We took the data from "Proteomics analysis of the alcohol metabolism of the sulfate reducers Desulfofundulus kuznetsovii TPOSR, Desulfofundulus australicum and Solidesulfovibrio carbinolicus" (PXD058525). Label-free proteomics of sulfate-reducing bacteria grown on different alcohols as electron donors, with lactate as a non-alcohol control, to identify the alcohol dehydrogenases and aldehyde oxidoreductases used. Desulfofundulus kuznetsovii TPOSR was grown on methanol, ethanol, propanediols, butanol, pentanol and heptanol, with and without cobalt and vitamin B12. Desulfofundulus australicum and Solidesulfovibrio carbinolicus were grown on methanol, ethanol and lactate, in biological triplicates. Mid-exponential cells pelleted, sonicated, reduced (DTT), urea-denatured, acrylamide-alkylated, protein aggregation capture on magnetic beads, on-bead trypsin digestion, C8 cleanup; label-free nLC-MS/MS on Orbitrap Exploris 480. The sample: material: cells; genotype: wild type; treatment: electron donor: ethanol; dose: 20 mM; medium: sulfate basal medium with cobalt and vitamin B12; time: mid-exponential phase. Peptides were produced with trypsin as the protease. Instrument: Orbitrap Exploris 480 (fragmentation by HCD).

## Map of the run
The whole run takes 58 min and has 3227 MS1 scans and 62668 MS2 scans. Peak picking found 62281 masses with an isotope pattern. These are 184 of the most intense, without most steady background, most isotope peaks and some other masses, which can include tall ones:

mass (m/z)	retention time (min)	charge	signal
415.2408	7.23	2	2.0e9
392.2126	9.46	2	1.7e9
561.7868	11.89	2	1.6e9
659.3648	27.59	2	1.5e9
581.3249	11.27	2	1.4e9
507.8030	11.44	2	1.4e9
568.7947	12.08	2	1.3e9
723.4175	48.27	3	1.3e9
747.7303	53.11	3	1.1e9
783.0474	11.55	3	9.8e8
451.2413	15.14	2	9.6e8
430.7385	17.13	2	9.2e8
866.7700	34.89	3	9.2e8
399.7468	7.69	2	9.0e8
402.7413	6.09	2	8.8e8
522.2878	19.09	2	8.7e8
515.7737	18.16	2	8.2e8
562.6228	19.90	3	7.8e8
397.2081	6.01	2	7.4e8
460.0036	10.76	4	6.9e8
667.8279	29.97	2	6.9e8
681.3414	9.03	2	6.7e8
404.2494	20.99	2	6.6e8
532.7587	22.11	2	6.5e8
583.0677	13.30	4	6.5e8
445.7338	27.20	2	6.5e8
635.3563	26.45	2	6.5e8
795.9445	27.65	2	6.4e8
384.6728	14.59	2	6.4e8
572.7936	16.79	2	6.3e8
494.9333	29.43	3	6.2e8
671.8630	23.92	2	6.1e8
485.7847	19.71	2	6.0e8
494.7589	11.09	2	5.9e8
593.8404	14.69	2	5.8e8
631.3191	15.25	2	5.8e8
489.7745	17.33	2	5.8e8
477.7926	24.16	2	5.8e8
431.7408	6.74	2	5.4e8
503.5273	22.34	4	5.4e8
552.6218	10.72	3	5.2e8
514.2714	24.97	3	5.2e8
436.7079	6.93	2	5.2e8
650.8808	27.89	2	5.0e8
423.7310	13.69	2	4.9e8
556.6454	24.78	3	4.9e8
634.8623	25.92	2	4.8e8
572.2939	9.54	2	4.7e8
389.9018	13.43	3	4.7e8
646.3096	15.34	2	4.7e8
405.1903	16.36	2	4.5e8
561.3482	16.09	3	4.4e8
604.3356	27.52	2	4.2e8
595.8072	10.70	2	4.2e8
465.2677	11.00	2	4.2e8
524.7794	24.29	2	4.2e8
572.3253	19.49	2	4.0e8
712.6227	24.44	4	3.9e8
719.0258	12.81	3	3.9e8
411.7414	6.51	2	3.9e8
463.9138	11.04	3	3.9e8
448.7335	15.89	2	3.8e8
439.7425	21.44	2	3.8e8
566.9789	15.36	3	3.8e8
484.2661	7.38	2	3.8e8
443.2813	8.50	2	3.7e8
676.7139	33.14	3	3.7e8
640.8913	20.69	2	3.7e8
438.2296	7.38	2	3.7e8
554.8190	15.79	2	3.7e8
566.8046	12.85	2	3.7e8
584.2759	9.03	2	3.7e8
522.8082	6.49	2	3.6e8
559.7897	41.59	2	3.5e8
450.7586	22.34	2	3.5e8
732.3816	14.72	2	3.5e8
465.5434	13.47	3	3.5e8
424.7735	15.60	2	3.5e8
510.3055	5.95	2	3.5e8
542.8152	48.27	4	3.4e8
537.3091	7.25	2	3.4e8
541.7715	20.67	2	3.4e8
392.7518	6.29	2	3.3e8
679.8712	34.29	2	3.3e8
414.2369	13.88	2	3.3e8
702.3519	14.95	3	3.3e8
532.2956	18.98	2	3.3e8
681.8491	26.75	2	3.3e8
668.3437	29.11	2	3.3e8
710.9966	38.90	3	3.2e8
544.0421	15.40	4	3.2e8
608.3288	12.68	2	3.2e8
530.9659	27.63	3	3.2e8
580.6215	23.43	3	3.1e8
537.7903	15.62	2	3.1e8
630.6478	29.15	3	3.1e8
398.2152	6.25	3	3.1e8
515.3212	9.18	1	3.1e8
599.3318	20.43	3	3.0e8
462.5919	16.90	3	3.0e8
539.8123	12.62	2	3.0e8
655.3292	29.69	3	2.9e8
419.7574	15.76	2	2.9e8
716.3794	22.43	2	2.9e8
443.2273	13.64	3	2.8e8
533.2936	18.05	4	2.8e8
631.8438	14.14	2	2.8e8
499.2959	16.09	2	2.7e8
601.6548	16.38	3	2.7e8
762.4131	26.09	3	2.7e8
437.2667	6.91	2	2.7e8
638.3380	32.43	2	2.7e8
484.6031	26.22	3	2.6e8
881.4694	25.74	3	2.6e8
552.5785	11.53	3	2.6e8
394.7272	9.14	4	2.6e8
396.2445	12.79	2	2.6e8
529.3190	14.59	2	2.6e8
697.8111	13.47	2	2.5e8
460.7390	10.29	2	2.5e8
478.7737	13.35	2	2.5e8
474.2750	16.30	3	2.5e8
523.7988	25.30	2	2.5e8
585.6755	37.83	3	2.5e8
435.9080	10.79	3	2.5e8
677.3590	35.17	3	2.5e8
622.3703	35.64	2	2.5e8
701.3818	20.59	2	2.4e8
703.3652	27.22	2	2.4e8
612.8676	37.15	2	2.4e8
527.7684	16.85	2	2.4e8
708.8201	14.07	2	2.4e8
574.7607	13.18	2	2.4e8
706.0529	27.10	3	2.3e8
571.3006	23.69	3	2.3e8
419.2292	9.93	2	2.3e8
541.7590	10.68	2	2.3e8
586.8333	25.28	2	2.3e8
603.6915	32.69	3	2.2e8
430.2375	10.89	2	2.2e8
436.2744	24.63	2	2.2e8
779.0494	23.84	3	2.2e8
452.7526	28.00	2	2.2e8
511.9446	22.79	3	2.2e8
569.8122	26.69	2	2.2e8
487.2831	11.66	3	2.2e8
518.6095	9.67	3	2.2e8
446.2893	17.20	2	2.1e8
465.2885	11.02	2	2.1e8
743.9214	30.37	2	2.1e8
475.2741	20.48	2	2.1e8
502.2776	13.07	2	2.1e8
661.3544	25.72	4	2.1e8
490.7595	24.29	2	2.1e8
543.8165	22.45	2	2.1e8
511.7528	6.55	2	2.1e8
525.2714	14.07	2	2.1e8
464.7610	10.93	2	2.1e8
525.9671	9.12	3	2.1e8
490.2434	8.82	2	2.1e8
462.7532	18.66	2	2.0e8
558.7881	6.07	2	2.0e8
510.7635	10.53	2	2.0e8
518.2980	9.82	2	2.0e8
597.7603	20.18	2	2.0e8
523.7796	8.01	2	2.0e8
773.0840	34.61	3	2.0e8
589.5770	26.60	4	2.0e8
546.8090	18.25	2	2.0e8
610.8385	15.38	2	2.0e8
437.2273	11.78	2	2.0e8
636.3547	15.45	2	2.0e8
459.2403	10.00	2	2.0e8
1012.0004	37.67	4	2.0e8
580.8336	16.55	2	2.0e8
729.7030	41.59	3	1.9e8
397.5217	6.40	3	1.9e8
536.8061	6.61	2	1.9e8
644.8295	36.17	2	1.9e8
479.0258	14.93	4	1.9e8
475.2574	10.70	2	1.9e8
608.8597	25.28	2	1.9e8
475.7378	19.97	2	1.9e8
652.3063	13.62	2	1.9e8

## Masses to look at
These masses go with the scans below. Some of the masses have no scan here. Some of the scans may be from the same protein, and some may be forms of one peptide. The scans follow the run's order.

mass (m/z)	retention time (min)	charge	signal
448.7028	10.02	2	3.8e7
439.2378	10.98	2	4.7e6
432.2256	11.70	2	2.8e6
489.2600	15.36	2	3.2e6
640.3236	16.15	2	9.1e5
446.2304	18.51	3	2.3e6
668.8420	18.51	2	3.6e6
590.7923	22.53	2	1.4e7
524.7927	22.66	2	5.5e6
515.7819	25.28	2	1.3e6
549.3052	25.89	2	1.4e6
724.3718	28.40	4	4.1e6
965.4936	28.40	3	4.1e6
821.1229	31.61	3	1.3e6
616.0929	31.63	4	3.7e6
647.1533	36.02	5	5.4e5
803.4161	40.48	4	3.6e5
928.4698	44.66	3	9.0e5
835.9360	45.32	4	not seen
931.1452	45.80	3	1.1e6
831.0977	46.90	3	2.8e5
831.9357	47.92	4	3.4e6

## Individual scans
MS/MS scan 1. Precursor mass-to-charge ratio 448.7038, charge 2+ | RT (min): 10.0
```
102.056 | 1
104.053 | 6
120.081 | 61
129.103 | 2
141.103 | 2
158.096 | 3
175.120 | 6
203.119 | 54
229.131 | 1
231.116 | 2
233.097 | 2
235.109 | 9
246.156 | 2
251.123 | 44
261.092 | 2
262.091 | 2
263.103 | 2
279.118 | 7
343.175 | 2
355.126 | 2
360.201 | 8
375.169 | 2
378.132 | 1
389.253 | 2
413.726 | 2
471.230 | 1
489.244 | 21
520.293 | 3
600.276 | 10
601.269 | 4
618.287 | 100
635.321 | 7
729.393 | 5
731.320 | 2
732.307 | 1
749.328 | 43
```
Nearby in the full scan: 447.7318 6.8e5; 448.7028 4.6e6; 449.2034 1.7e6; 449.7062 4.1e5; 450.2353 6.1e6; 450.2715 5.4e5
Candidate sequences:
* FMEENAR 99%
Source protein: DNA-directed RNA polymerase subunit beta' (rpoC, A0A4P6HIE3, Solidesulfovibrio carbinolicus)
Peak assignments: 102.056 imm(E), 104.053 imm(M), 120.081 imm(F), 175.120 y1, 229.131 y2-17, 233.097 int(ME-28), 246.156 y2, 251.123 a2, 261.092 int(ME), 279.118 b2, 343.175 y3-17, 360.201 y3, 375.169 y6(2+), 471.230 y4-18, 489.244 y4, 600.276 y5-18, 618.287 y5, 731.320 y6-18, 732.307 y6-17, 749.328 y6

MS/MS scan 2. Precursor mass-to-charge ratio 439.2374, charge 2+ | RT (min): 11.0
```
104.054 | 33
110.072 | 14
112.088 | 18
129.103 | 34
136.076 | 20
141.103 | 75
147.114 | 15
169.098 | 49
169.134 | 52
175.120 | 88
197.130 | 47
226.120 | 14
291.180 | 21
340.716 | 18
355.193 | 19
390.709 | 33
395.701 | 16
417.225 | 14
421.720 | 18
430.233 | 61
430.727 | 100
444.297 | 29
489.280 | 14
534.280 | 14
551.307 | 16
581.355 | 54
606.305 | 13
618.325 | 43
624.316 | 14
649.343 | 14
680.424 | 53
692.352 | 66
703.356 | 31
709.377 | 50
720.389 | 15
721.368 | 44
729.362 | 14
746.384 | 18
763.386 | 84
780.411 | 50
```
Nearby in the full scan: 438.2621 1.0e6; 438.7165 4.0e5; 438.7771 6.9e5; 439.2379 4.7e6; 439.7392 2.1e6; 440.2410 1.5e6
Candidate sequences:
* PAGTGYRR 98%
Source protein: DNA-directed RNA polymerase subunit beta' (rpoC, A0A4P6HIE3, Solidesulfovibrio carbinolicus)
Peak assignments: 112.088 imm(R-17), 136.076 imm(Y), 141.103 a2, 169.098 b2, 175.120 y1, 226.120 b3, 355.193 y6(2+), 390.709 y7(2+), 430.233 precursor-18(2+), 430.727 precursor-17(2+), 534.280 y4-17, 551.307 y4, 692.352 y6-17, 703.356 b7, 709.377 y6, 763.386 y7-17, 780.411 y7

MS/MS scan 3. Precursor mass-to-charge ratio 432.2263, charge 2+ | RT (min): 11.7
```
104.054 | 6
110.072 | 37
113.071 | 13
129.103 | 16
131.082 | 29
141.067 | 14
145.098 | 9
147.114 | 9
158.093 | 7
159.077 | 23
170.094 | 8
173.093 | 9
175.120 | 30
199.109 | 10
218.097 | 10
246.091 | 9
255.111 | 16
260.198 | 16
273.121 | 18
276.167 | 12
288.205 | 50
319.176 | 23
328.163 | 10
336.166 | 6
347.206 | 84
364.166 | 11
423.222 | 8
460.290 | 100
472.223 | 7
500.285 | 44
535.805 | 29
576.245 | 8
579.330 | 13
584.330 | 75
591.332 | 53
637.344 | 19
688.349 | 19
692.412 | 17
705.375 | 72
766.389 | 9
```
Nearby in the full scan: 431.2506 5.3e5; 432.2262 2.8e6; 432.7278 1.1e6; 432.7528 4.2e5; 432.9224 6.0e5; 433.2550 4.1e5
Candidate sequences:
* GTNMLATR 99%
Source protein: Peptidase M15C domain-containing protein (C3Y92_13760, A0A4P6HQ25, Solidesulfovibrio carbinolicus)
Peak assignments: 104.054 imm(M), 131.082 a2, 141.067 b2-18, 145.098 int(AT-28), 158.093 y1-17, 159.077 b2, 173.093 int(AT), 175.120 y1, 218.097 int(NM-28), 246.091 int(NM), 255.111 b3-18, 273.121 b3, 276.167 y2, 347.206 y3, 423.222 precursor-18(2+), 460.290 y4, 591.332 y5, 688.349 y6-17, 705.375 y6

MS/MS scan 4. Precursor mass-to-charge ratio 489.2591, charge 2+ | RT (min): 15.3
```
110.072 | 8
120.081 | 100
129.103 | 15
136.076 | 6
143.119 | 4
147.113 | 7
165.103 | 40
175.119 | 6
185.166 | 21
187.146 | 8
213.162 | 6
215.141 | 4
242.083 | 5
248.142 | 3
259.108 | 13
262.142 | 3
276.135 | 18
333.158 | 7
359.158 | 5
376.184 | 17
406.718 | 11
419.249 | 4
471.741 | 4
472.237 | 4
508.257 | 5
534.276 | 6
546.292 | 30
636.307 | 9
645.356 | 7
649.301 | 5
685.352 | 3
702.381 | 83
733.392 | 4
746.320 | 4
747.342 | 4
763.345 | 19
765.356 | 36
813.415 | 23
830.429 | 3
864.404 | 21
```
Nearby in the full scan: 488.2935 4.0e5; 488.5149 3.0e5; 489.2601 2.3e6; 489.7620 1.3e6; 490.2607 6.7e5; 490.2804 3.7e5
Candidate sequences:
* FQGVGINDK 99%
Source protein: DNA-directed RNA polymerase subunit beta' (rpoC, A0A4P6HIE3, Solidesulfovibrio carbinolicus)
Peak assignments: 120.081 imm(F), 129.103 y1-18, 147.113 y1, 248.142 a2, 259.108 b2-17, 262.142 y2, 276.135 b2, 333.158 b3, 359.158 y3-17, 376.184 y3, 406.718 y8-18(2+), 472.237 y4-17, 546.292 y5, 645.356 y6, 685.352 y7-17, 702.381 y7, 813.415 y8-17, 830.429 y8

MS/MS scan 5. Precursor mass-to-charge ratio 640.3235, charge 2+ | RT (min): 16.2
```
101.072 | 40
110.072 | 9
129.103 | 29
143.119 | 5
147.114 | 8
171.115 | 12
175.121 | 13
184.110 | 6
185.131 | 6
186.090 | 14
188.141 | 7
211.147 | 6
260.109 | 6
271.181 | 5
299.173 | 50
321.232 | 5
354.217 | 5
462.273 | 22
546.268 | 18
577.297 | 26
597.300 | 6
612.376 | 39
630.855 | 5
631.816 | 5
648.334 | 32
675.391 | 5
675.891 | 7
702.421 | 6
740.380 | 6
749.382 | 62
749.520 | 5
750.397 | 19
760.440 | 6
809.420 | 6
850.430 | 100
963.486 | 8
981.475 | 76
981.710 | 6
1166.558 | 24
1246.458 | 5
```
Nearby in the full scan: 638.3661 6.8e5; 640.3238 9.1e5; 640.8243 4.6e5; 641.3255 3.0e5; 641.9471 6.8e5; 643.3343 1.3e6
Candidate sequences:
* LGQMTTADSSLR 99%
Source protein: Peptidase M15C domain-containing protein (C3Y92_13760, A0A4P6HQ25, Solidesulfovibrio carbinolicus)
Peak assignments: 101.072 imm(Q), 143.119 a2, 171.115 b2, 175.121 y1, 186.090 int(GQ), 260.109 int(QM), 271.181 a3, 299.173 b3, 462.273 y4, 546.268 y10-18(2+), 577.297 y5, 631.816 precursor-17(2+), 648.334 y6, 749.382 y7, 850.430 y8, 981.475 y9, 1166.558 y11

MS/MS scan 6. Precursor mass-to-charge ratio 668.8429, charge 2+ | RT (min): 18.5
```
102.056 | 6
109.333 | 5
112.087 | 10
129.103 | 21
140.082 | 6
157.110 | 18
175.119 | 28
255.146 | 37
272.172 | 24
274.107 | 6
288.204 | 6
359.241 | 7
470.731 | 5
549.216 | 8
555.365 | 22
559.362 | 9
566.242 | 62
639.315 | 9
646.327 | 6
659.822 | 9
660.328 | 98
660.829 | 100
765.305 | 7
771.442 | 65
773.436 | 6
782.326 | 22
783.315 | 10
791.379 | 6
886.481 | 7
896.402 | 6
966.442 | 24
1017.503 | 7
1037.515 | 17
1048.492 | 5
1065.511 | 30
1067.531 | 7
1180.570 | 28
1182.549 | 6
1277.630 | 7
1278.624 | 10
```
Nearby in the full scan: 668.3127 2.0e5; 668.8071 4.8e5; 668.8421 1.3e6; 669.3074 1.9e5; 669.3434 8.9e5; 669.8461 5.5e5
Candidate sequences:
* RYMDSEIAVPR 99%
Source protein: DNA-directed RNA polymerase subunit beta' (rpoC, A0A4P6HIE3, Solidesulfovibrio carbinolicus)
Peak assignments: 102.056 imm(E), 112.087 imm(R-17), 157.110 y1-18, 175.119 y1, 255.146 y2-17, 272.172 y2, 549.216 b4-17, 555.365 y5, 566.242 b4, 660.328 precursor-17(2+), 660.829 precursor-17(2+) iso1, 771.442 y7, 782.326 b6, 886.481 y8, 966.442 b8, 1017.503 y9, 1037.515 a9, 1048.492 b9-17, 1065.511 b9, 1180.570 y10

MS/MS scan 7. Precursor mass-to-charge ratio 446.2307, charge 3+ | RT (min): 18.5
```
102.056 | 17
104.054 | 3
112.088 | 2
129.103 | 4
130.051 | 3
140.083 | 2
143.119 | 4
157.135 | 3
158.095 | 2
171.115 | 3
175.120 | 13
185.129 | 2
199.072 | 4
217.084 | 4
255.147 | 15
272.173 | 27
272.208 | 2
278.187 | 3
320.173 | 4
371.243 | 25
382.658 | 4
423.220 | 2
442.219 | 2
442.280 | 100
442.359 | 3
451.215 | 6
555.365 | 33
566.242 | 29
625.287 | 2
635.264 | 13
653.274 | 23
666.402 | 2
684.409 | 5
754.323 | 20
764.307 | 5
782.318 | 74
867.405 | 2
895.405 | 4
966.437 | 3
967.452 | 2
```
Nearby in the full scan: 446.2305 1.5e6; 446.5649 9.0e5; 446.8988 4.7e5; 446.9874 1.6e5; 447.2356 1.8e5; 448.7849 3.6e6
The same neutral mass as scan 6, at another charge and at about the same time. Shared peaks include that scan's b4, b6, b8, y1, y2 and y5.
Candidate sequences:
* RYMDSEIAVPR 99%
Source protein: DNA-directed RNA polymerase subunit beta' (rpoC, A0A4P6HIE3, Solidesulfovibrio carbinolicus)
Peak assignments: 102.056 imm(E), 104.054 imm(M), 112.088 imm(R-17), 143.119 int(AV-28), 157.135 int(IA-28), 158.095 y1-17, 171.115 int(AV), 175.120 y1, 185.129 int(IA), 199.072 int(SE-18), 217.084 int(SE), 255.147 y2-17, 272.173 y2, 278.187 y5(2+), 320.173 b2, 371.243 y3, 382.658 b6-18(2+), 423.220 a3, 442.280 y4, 451.215 b3, 555.365 y5, 566.242 b4, 635.264 b5-18, 653.274 b5, 666.402 y6-18, 684.409 y6, 754.323 a6, 764.307 b6-18, 782.318 b6, 867.405 a7, 895.405 b7, 966.437 b8

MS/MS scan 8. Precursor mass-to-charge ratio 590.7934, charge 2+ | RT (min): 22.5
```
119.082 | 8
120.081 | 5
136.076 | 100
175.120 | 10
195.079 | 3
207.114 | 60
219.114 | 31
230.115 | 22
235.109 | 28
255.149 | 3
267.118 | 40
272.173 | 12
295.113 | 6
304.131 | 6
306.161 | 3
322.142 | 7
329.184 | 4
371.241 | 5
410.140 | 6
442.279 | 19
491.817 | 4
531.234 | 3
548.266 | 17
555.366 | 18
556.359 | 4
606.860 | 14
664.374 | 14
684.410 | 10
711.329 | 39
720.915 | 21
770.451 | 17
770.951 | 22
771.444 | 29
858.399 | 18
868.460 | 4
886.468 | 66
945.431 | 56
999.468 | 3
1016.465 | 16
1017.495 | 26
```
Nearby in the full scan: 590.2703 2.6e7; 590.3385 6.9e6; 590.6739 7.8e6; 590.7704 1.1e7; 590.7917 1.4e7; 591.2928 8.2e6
Against scan 7, the neutral mass is about 156.10 Da lighter. Shared peaks include that scan's y1, y2, y3, y4, y5 and y6. Moved by the same mass: scan 7's b3 to 295.113 (b2 here), b4 to 410.140 (b3 here).
Candidate sequences:
* YMDSEIAVPR 99%
Source protein: DNA-directed RNA polymerase subunit beta' (rpoC, A0A4P6HIE3, Solidesulfovibrio carbinolicus)
Peak assignments: 136.076 imm(Y), 175.120 y1, 255.149 y2-17, 267.118 a2, 272.173 y2, 295.113 b2, 371.241 y3, 410.140 b3, 442.279 y4, 555.366 y5, 684.410 y6, 771.444 y7, 868.460 y8-18, 886.468 y8
Another precursor seems to contribute: YASFYNQMR, charge 2, m/z 590.27; its peaks: 235.109 b2, 306.161 y2, 322.142 b3, 548.266 y4, 711.329 y5, 858.399 y6, 945.431 y7, 1016.465 y8

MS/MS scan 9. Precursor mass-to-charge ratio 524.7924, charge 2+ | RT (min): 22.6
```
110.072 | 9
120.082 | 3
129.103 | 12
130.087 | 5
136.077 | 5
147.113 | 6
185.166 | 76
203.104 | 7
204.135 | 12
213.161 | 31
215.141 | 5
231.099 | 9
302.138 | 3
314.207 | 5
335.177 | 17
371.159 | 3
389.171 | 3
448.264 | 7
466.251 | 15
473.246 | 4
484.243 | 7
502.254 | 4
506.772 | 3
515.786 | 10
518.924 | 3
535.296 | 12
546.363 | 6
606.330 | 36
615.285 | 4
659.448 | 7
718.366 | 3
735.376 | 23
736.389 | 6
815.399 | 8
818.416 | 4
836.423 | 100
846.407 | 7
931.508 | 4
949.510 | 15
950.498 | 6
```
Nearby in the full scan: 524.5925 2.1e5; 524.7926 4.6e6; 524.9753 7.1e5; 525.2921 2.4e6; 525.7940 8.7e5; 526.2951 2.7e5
Candidate sequences:
* VLTEASLMGK 99%
Source protein: DNA-directed RNA polymerase subunit beta' (rpoC, A0A4P6HIE3, Solidesulfovibrio carbinolicus)
Peak assignments: 129.103 y1-18, 130.087 y1-17, 147.113 y1, 185.166 a2, 203.104 int(TE-28), 204.135 y2, 213.161 b2, 215.141 int(LT), 231.099 int(TE), 302.138 int(TEA), 314.207 b3, 335.177 y3, 389.171 int(TEAS), 448.264 y4, 466.251 y9-18(2+), 515.786 precursor-18(2+), 535.296 y5, 606.330 y6, 735.376 y7, 818.416 y8-18, 836.423 y8, 949.510 y9

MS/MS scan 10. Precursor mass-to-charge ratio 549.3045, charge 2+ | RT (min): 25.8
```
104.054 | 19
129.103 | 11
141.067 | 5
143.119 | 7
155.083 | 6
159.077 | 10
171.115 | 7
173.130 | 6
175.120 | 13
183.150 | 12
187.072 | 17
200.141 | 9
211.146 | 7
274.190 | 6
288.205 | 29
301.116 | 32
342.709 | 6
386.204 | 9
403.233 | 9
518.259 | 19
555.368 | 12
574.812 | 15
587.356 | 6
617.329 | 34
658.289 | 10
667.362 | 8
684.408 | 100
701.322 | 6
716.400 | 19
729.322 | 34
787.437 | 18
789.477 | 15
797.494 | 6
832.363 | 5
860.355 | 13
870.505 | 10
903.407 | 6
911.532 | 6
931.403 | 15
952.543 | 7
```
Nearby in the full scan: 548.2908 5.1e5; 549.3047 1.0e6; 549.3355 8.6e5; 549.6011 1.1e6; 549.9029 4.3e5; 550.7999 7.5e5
Candidate sequences:
* GENLPLADIR 99%
Source protein: Peptidase M15C domain-containing protein (C3Y92_13760, A0A4P6HQ25, Solidesulfovibrio carbinolicus)
Peak assignments: 159.077 a2, 175.120 y1, 183.150 int(LP-28), 187.072 b2, 211.146 int(LP), 288.205 y2, 301.116 b3, 342.709 y6(2+), 386.204 y3-17, 403.233 y3, 587.356 y5, 684.408 y6, 797.494 y7, 911.532 y8
Another precursor seems to contribute: GRDEEAAMAVVDEVR, charge 3, m/z 549.60; its peaks: 274.190 y2, 518.259 y4, 617.329 y5, 716.400 y6, 729.322 b7, 787.437 y7, 931.403 b9

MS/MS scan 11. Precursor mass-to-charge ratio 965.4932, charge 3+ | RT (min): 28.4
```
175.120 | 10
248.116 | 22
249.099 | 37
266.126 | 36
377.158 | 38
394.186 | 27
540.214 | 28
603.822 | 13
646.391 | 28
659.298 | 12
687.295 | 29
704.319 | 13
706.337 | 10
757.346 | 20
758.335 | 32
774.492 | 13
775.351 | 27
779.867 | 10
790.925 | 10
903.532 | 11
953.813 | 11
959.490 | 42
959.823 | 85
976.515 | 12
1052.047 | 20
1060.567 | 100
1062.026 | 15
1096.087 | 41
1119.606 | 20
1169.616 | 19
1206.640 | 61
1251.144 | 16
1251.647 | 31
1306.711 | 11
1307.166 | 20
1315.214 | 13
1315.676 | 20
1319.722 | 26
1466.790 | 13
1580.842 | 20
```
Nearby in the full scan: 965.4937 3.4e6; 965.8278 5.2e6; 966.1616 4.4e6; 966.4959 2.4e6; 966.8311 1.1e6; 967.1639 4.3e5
Candidate sequences:
* QHQYFAPAGTNVNFISSEEKGTLSLR 99%
Source protein: Diaminopimelate epimerase (dapF, A0A4P6I513, Solidesulfovibrio carbinolicus)
Peak assignments: 175.120 y1, 248.116 b2-18, 249.099 b2-17, 266.126 b2, 377.158 b3-17, 394.186 b3, 603.822 y11(2+), 646.391 y6, 687.295 b5-17, 704.319 b5, 757.346 b6-18, 758.335 b6-17, 774.492 y7, 775.351 b6, 779.867 b14-17(2+), 790.925 y14(2+), 903.532 y8, 959.490 precursor-18(3+), 959.823 precursor-17(3+), 976.515 y18(2+), 1052.047 y20-17(2+), 1060.567 y20(2+), 1096.087 y21(2+), 1119.606 y10, 1169.616 y22(2+), 1206.640 y11, 1251.144 y23(2+), 1251.647 y23(2+) iso1, 1319.722 y12, 1466.790 y13, 1580.842 y14

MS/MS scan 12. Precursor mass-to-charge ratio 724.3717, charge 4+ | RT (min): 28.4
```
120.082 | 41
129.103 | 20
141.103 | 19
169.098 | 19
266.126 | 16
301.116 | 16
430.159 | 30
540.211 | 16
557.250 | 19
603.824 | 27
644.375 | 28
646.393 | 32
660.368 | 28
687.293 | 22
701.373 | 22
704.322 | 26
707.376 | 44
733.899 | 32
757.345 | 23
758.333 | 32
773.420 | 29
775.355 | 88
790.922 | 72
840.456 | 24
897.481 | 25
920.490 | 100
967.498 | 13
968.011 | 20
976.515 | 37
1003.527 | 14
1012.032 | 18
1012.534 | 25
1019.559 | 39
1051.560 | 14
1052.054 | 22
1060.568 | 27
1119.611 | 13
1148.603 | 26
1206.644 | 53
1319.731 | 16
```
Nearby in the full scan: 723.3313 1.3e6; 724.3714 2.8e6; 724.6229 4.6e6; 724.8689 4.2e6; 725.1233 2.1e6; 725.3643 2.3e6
Same neutral mass as scan 11, in a different charge state and at about the same time. Shared peaks include that scan's y6, y10, y11, y11(2+), y12, y14(2+), y18(2+) and y20(2+).
Candidate sequences:
* QHQYFAPAGTNVNFISSEEKGTLSLR 99%
Source protein: Diaminopimelate epimerase (dapF, A0A4P6I513, Solidesulfovibrio carbinolicus)
Peak assignments: 120.082 imm(F), 141.103 int(AP-28), 169.098 int(AP), 266.126 b2, 557.250 b4, 603.824 y11(2+), 646.393 y6, 660.368 y12(2+), 687.293 b5-17, 704.322 b5, 707.376 y20(3+), 733.899 y13(2+), 757.345 b6-18, 758.333 b6-17, 775.355 b6, 790.922 y14(2+), 840.456 y15(2+), 897.481 y16(2+), 967.498 y18-18(2+), 968.011 y18-17(2+), 976.515 y18(2+), 1003.527 y19-17(2+), 1012.032 y19(2+), 1012.534 y19(2+) iso1, 1051.560 y20-18(2+), 1052.054 y20-17(2+), 1060.568 y20(2+), 1119.611 y10, 1206.644 y11, 1319.731 y12
Another precursor seems to contribute: DGQEVFEGDIIAR, charge 2, m/z 724.86; its peaks: 301.116 b3, 430.159 b4, 644.375 y6, 773.420 y7, 920.490 y8, 1019.559 y9, 1148.603 y10

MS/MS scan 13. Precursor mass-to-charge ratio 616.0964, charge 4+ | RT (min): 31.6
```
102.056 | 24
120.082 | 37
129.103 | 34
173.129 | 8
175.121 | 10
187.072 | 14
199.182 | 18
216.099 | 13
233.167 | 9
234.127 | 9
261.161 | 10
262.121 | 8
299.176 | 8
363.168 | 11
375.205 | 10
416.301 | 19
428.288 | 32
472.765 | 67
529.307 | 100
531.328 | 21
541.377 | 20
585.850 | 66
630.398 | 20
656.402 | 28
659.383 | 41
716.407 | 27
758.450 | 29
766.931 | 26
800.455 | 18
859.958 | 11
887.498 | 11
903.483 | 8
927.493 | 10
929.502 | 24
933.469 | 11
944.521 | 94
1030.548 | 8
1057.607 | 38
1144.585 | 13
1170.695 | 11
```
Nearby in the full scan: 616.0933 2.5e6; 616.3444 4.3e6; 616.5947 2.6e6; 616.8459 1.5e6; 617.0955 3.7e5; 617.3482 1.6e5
Candidate sequences:
* KVSILDSGETNFLIGEQVDKIR 90%
Source protein: DNA-directed RNA polymerase subunit beta' (rpoC, A0A4P6HIE3, Solidesulfovibrio carbinolicus)
Peak assignments: 102.056 imm(E), 120.082 imm(F), 175.121 y1, 187.072 int(GE), 216.099 int(TN), 233.167 int(FL-28), 234.127 int(NF-28), 261.161 int(FL), 262.121 int(NF), 363.168 int(TNF), 375.205 int(NFL), 416.301 y3, 428.288 b4, 472.765 y8(2+), 529.307 y9(2+), 531.328 y4, 541.377 b5, 585.850 y10(2+), 630.398 y5, 656.402 b6, 659.383 y11(2+), 716.407 y12(2+), 758.450 y6, 766.931 y13(2+), 800.455 b8, 859.958 y15(2+), 887.498 y7, 903.483 y16(2+), 927.493 y8-17, 929.502 b9, 944.521 y8, 1030.548 b10, 1057.607 y9, 1144.585 b11, 1170.695 y10

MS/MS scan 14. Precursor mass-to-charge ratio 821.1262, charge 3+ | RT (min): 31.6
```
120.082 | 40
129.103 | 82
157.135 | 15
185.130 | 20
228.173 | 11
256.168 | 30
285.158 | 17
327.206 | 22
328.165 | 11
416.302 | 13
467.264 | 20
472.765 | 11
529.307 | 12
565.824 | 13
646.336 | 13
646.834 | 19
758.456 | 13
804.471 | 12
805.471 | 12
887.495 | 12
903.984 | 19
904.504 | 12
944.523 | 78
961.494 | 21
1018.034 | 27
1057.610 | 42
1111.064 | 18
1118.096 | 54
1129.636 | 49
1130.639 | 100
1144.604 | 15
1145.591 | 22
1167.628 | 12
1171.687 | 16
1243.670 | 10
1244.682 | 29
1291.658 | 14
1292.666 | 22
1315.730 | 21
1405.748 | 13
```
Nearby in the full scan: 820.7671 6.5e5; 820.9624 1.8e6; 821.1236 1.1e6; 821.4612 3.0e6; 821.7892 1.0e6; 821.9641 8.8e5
Same neutral mass as scan 13, at another charge and at about the same time. The peaks in common include scan 13's b11, y3, y6, y7, y8, y8(2+), y9 and y9(2+).
Candidate sequences:
* KVSILDSGETNFLIGEQVDKIR 90%
Source protein: DNA-directed RNA polymerase subunit beta' (rpoC, A0A4P6HIE3, Solidesulfovibrio carbinolicus)
Peak assignments: 120.082 imm(F), 228.173 b2, 416.302 y3, 472.765 y8(2+), 529.307 y9(2+), 646.336 b12(2+), 646.834 b12(2+) iso1, 758.456 y6, 887.495 y7, 944.523 y8, 1057.610 y9, 1144.604 b11, 1291.658 b12
Another precursor seems to contribute: AIAAANPEVVSIVAMGK, charge 2, m/z 820.96; its peaks: 185.130 b2, 256.168 b3, 327.206 b4, 804.471 y8, 1129.636 y11

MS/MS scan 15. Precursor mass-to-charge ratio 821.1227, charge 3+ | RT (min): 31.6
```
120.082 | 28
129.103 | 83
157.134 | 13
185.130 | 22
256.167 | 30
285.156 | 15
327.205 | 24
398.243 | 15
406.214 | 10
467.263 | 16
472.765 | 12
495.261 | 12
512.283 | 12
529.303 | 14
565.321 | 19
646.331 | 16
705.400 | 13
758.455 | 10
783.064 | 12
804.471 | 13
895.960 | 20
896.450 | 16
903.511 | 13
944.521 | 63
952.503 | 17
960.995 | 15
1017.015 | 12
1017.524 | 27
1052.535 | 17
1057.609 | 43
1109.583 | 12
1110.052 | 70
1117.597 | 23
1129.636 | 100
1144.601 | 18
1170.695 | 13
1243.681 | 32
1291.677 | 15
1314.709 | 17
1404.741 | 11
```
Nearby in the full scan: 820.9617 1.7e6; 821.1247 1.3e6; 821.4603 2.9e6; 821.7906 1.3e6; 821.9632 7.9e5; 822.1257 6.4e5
The same neutral mass as scan 13, at another charge and at about the same time. Recurring here: scan 13's b11, y6, y8, y8(2+), y9, y9(2+) and y10.
Candidate sequences:
* KVSILDSGETNFLIGEQVDKIR 90%
Source protein: DNA-directed RNA polymerase subunit beta' (rpoC, A0A4P6HIE3, Solidesulfovibrio carbinolicus)
Peak assignments: 120.082 imm(F), 472.765 y8(2+), 529.303 y9(2+), 646.331 b12(2+), 758.455 y6, 944.521 y8, 960.995 y17(2+), 1017.524 y18(2+), 1057.609 y9, 1117.597 y20(2+), 1144.601 b11, 1170.695 y10, 1291.677 b12, 1404.741 b13
Another precursor seems to contribute: AIAAANPEVVSIVAMGK, charge 2, m/z 820.96; its peaks: 185.130 b2, 256.167 b3, 327.205 b4, 398.243 b5, 406.214 y4, 512.283 b6, 705.400 y7, 804.471 y8, 1129.636 y11, 1243.681 y12, 1314.709 y13

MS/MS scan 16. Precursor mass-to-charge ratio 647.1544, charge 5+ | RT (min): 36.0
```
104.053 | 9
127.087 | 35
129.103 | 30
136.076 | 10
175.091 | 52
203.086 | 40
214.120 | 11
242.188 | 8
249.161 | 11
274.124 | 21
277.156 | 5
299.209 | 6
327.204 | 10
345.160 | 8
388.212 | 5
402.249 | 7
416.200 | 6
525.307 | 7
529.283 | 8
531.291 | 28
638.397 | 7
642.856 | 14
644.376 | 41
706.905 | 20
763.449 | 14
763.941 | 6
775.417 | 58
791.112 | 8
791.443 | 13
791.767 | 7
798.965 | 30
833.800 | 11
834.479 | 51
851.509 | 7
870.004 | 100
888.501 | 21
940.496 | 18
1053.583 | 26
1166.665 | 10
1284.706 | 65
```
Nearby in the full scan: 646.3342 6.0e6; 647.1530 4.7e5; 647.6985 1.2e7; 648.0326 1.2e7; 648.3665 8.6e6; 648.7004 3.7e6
Candidate sequences:
* YLVDEIQDVYRFQGVGINDKHIEIIVR 60%
Source protein: DNA-directed RNA polymerase subunit beta' (rpoC, A0A4P6HIE3, Solidesulfovibrio carbinolicus), if the peptide is right
Peak assignments: 136.076 imm(Y), 249.161 a2, 277.156 b2, 791.112 y20(3+), 791.443 y20(3+) iso1, 833.800 y21(3+)
Another precursor seems to contribute: AMAAALKPGEILMLENLR, charge 3, m/z 647.70; its peaks: 203.086 b2, 274.124 b3, 345.160 b4, 402.249 y3, 529.283 b6, 531.291 y4, 644.376 y5, 775.417 y6, 888.501 y7, 940.496 b10, 1053.583 b11, 1166.665 b12, 1284.706 y11

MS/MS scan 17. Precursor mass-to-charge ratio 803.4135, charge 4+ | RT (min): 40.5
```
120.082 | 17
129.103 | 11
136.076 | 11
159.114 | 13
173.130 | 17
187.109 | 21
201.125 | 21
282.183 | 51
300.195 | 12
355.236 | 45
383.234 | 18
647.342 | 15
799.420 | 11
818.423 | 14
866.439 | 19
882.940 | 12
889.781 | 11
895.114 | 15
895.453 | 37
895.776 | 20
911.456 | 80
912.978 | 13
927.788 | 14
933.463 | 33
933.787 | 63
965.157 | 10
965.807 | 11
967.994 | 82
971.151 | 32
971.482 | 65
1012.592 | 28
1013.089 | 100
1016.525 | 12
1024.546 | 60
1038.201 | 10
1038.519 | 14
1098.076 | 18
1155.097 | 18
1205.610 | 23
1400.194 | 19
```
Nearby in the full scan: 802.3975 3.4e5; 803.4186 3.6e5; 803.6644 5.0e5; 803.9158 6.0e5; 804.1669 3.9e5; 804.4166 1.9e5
Candidate sequences:
* VSILDSGETNFLIGEQVDKIRFMEENAR 90%
Source protein: DNA-directed RNA polymerase subunit beta' (rpoC, A0A4P6HIE3, Solidesulfovibrio carbinolicus)
Peak assignments: 120.082 imm(F), 159.114 a2, 173.130 int(SI-28), 187.109 b2, 201.125 int(SI), 282.183 b3-18, 300.195 b3, 647.342 y10(2+), 818.423 y13(2+), 882.940 y14(2+), 895.114 y23(3+), 895.453 y23(3+) iso1, 911.456 y15(2+), 933.463 y24(3+), 967.994 y16(2+), 971.151 y25(3+), 971.482 y25(3+) iso1, 1024.546 y17(2+), 1098.076 y18(2+), 1155.097 y19(2+), 1205.610 y20(2+)

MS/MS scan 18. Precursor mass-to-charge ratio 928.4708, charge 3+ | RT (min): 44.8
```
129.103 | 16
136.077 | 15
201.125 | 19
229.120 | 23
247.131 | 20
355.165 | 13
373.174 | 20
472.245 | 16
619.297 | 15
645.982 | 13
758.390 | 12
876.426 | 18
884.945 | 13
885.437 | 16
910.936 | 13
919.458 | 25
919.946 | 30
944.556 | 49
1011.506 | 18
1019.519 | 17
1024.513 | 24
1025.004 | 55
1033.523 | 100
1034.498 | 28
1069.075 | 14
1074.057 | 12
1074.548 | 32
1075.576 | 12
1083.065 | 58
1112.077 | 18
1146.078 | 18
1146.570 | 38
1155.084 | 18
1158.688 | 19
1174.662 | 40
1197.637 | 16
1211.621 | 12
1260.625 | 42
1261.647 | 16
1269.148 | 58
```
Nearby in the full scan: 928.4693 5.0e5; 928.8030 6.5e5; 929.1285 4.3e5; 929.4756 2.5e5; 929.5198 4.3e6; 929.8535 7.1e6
Candidate sequences:
* QPERPDRFLEELEESPIVGSIDLD 90%
Source protein: DNA-directed RNA polymerase subunit beta' (rpoC, A0A4P6HIE3, Solidesulfovibrio carbinolicus)
Peak assignments: 201.125 int(SI), 229.120 y2-18, 247.131 y2, 355.165 b3, 373.174 int(GSID), 619.297 y6, 758.390 int(PDRFLE), 876.426 b14-17(2+), 884.945 b14(2+), 919.458 b15-18(2+), 919.946 b15-17(2+), 1024.513 b17-18(2+), 1025.004 b17-17(2+), 1033.523 b17(2+), 1074.057 b18-18(2+), 1074.548 b18-17(2+), 1083.065 b18(2+), 1146.078 b20-18(2+), 1146.570 b20-17(2+), 1155.084 b20(2+), 1211.621 b21(2+), 1260.625 b22-17(2+), 1269.148 b22(2+)

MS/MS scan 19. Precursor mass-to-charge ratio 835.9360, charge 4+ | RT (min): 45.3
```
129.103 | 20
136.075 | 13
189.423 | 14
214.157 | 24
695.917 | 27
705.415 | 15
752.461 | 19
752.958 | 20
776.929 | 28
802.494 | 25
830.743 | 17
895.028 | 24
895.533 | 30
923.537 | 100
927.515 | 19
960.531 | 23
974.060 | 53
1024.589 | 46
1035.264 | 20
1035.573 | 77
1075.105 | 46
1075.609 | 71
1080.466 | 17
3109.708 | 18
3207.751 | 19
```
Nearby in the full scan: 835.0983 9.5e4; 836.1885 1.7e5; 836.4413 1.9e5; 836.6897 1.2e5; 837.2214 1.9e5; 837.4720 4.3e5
Candidate sequences:
* ELGM(ox)TGEETDITTTGGEVLGVILRDGKTYLR 60%
Source protein: Diaminopimelate epimerase (dapF, A0A4P6I513, Solidesulfovibrio carbinolicus), if the peptide is right
Peak assignments: 136.075 imm(Y), 695.917 y12(2+), 752.461 y13(2+), 752.958 y13(2+) iso1, 895.028 y16(2+), 895.533 y16(2+) iso1, 923.537 y17(2+), 974.060 y18(2+), 1024.589 y19(2+), 1075.105 y20(2+), 1075.609 y20(2+) iso1

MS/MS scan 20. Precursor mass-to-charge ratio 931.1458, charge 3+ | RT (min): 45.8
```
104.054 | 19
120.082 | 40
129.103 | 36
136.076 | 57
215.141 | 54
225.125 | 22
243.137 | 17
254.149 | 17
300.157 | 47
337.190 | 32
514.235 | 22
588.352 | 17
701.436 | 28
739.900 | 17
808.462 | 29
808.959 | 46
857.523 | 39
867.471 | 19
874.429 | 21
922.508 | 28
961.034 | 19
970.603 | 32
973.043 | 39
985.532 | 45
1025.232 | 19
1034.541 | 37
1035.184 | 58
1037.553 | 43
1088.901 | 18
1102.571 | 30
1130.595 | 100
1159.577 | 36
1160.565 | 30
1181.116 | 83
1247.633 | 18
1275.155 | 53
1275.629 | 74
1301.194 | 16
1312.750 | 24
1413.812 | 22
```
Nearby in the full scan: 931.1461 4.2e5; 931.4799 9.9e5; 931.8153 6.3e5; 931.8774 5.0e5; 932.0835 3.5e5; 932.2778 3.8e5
Candidate sequences:
* ELGMTGEETDITTTGGEVLGVILRDGK 99%
Source protein: Diaminopimelate epimerase (dapF, A0A4P6I513, Solidesulfovibrio carbinolicus)
Peak assignments: 104.054 imm(M), 129.103 y1-18, 215.141 a2, 225.125 b2-18, 243.137 b2, 300.157 b3, 514.235 b5-18, 588.352 y5, 701.436 y6, 808.462 y16(2+), 808.959 y16(2+) iso1, 857.523 y8, 922.508 y18(2+), 970.603 y9, 973.043 y19(2+), 1037.553 y20(2+), 1130.595 y22(2+), 1181.116 y23(2+), 1275.155 y25(2+), 1312.750 y13, 1413.812 y14

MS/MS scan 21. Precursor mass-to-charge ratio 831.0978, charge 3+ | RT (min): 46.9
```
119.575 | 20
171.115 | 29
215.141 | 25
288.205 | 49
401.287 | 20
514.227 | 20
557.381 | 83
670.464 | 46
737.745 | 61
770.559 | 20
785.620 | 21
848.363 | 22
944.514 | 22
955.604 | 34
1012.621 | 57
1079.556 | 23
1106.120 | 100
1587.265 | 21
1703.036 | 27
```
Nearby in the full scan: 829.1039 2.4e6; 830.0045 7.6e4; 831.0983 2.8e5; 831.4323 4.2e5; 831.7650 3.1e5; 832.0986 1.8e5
Relative to scan 20, the neutral mass is about 300.14 Da lighter. Moved by the same mass: that scan's y5 to 288.205 (y2 here), y6 to 401.287 (y3 here), y8 to 557.381 (y5 here), y9 to 670.464 (y6 here), y13 to 1012.621 (y10 here).
Candidate sequences:
* ELGMTGEETDITTTGGEVLGVILR 90%
Source protein: Diaminopimelate epimerase (dapF, A0A4P6I513, Solidesulfovibrio carbinolicus)
Peak assignments: 171.115 int(LG), 215.141 a2, 288.205 y2, 401.287 y3, 557.381 y5, 670.464 y6, 955.604 y9, 1012.621 y10

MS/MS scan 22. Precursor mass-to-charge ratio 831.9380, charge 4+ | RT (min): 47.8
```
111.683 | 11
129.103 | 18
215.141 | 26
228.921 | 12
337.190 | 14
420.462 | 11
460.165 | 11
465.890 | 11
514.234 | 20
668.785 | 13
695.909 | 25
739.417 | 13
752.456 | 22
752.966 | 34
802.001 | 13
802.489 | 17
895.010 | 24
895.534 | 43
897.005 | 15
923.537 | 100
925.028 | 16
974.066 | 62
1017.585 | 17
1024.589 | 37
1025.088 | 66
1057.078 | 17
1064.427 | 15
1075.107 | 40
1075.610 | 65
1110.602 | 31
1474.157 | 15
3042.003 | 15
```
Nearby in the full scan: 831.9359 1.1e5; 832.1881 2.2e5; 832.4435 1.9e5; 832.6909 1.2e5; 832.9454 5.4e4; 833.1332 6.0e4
Candidate sequences:
* ELGMTGEETDITTTGGEVLGVILRDGKTYLR 90%
Source protein: Diaminopimelate epimerase (dapF, A0A4P6I513, Solidesulfovibrio carbinolicus)
Peak assignments: 215.141 a2, 514.234 b5-18, 695.909 y12(2+), 752.456 y13(2+), 802.001 y14(2+), 895.010 y16(2+), 923.537 y17(2+), 974.066 y18(2+), 1024.589 y19(2+), 1025.088 y19(2+) iso1, 1075.107 y20(2+), 1075.610 y20(2+) iso1

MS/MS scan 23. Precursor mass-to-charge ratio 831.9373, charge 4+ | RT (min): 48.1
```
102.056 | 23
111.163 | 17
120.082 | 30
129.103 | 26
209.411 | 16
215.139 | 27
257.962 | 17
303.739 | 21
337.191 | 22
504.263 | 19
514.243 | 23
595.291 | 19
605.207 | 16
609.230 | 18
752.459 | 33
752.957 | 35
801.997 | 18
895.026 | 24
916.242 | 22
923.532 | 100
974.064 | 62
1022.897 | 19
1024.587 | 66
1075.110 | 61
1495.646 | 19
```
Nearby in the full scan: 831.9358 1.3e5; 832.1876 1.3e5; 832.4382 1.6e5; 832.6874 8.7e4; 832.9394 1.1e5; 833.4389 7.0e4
The same precursor as scan 22 and at about the same time. Recurring here: that scan's y13(2+), y14(2+), y16(2+), y17(2+), y18(2+), y19(2+) and y20(2+).
Candidate sequences:
* ELGMTGEETDITTTGGEVLGVILRDGKTYLR 60%
Source protein: Diaminopimelate epimerase (dapF, A0A4P6I513, Solidesulfovibrio carbinolicus), if the peptide is right
Peak assignments: 102.056 a1, 215.139 a2, 752.459 y13(2+), 752.957 y13(2+) iso1, 801.997 y14(2+), 895.026 y16(2+), 923.532 y17(2+), 974.064 y18(2+), 1024.587 y19(2+), 1075.110 y20(2+)

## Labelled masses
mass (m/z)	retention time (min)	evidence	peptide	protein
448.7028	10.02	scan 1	FMEENAR	rpoC
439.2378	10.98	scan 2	PAGTGYRR	rpoC
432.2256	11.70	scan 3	GTNMLATR	Peptidase M15C domain-containing protein (A0A4P6HQ25)
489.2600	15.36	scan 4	FQGVGINDK	rpoC
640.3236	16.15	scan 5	LGQMTTADSSLR	Peptidase M15C domain-containing protein (A0A4P6HQ25)
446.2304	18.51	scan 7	RYMDSEIAVPR	rpoC
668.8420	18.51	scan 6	RYMDSEIAVPR	rpoC
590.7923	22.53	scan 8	YMDSEIAVPR	rpoC
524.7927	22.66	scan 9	VLTEASLMGK	rpoC
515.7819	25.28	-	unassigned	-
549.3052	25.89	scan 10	GENLPLADIR	Peptidase M15C domain-containing protein (A0A4P6HQ25)
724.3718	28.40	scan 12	QHQYFAPAGTNVNFISSEEKGTLSLR	dapF
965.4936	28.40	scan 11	QHQYFAPAGTNVNFISSEEKGTLSLR	dapF
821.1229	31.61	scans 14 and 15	KVSILDSGETNFLIGEQVDKIR	rpoC
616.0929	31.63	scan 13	KVSILDSGETNFLIGEQVDKIR	rpoC
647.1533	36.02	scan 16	YLVDEIQDVYRFQGVGINDKHIEIIVR (uncertain)	rpoC, if the peptide is right
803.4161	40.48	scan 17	VSILDSGETNFLIGEQVDKIRFMEENAR	rpoC
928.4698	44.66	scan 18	QPERPDRFLEELEESPIVGSIDLD	rpoC
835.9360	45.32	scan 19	ELGM(ox)TGEETDITTTGGEVLGVILRDGKTYLR (uncertain)	dapF, if the peptide is right
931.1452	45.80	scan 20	ELGMTGEETDITTTGGEVLGVILRDGK	dapF
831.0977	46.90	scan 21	ELGMTGEETDITTTGGEVLGVILR	dapF
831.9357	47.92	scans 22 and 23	ELGMTGEETDITTTGGEVLGVILRDGKTYLR	dapF

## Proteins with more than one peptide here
- Scans 1, 2, 4, 6, 7, 8, 9, 13, 14, 15, 17 and 18: 9 peptides of DNA-directed RNA polymerase subunit beta' (rpoC, A0A4P6HIE3, Solidesulfovibrio carbinolicus). These scans cover residues 1232-1240, 1252-1280, 1320-1329 and 1347-1388 of its 1388 residues. Scan 16 may belong here too.
- Scans 3, 5 and 10: 3 peptides of Peptidase M15C domain-containing protein (C3Y92_13760, A0A4P6HQ25, Solidesulfovibrio carbinolicus). These scans cover residues 163-174, 220-227 and 272-281 of its 288 residues.
- Scans 11, 12, 20, 21 and 22: 4 peptides of Diaminopimelate epimerase (dapF, A0A4P6I513, Solidesulfovibrio carbinolicus). These scans cover residues 183-208 and 234-264 of its 285 residues. Scans 19 and 23 may belong here too.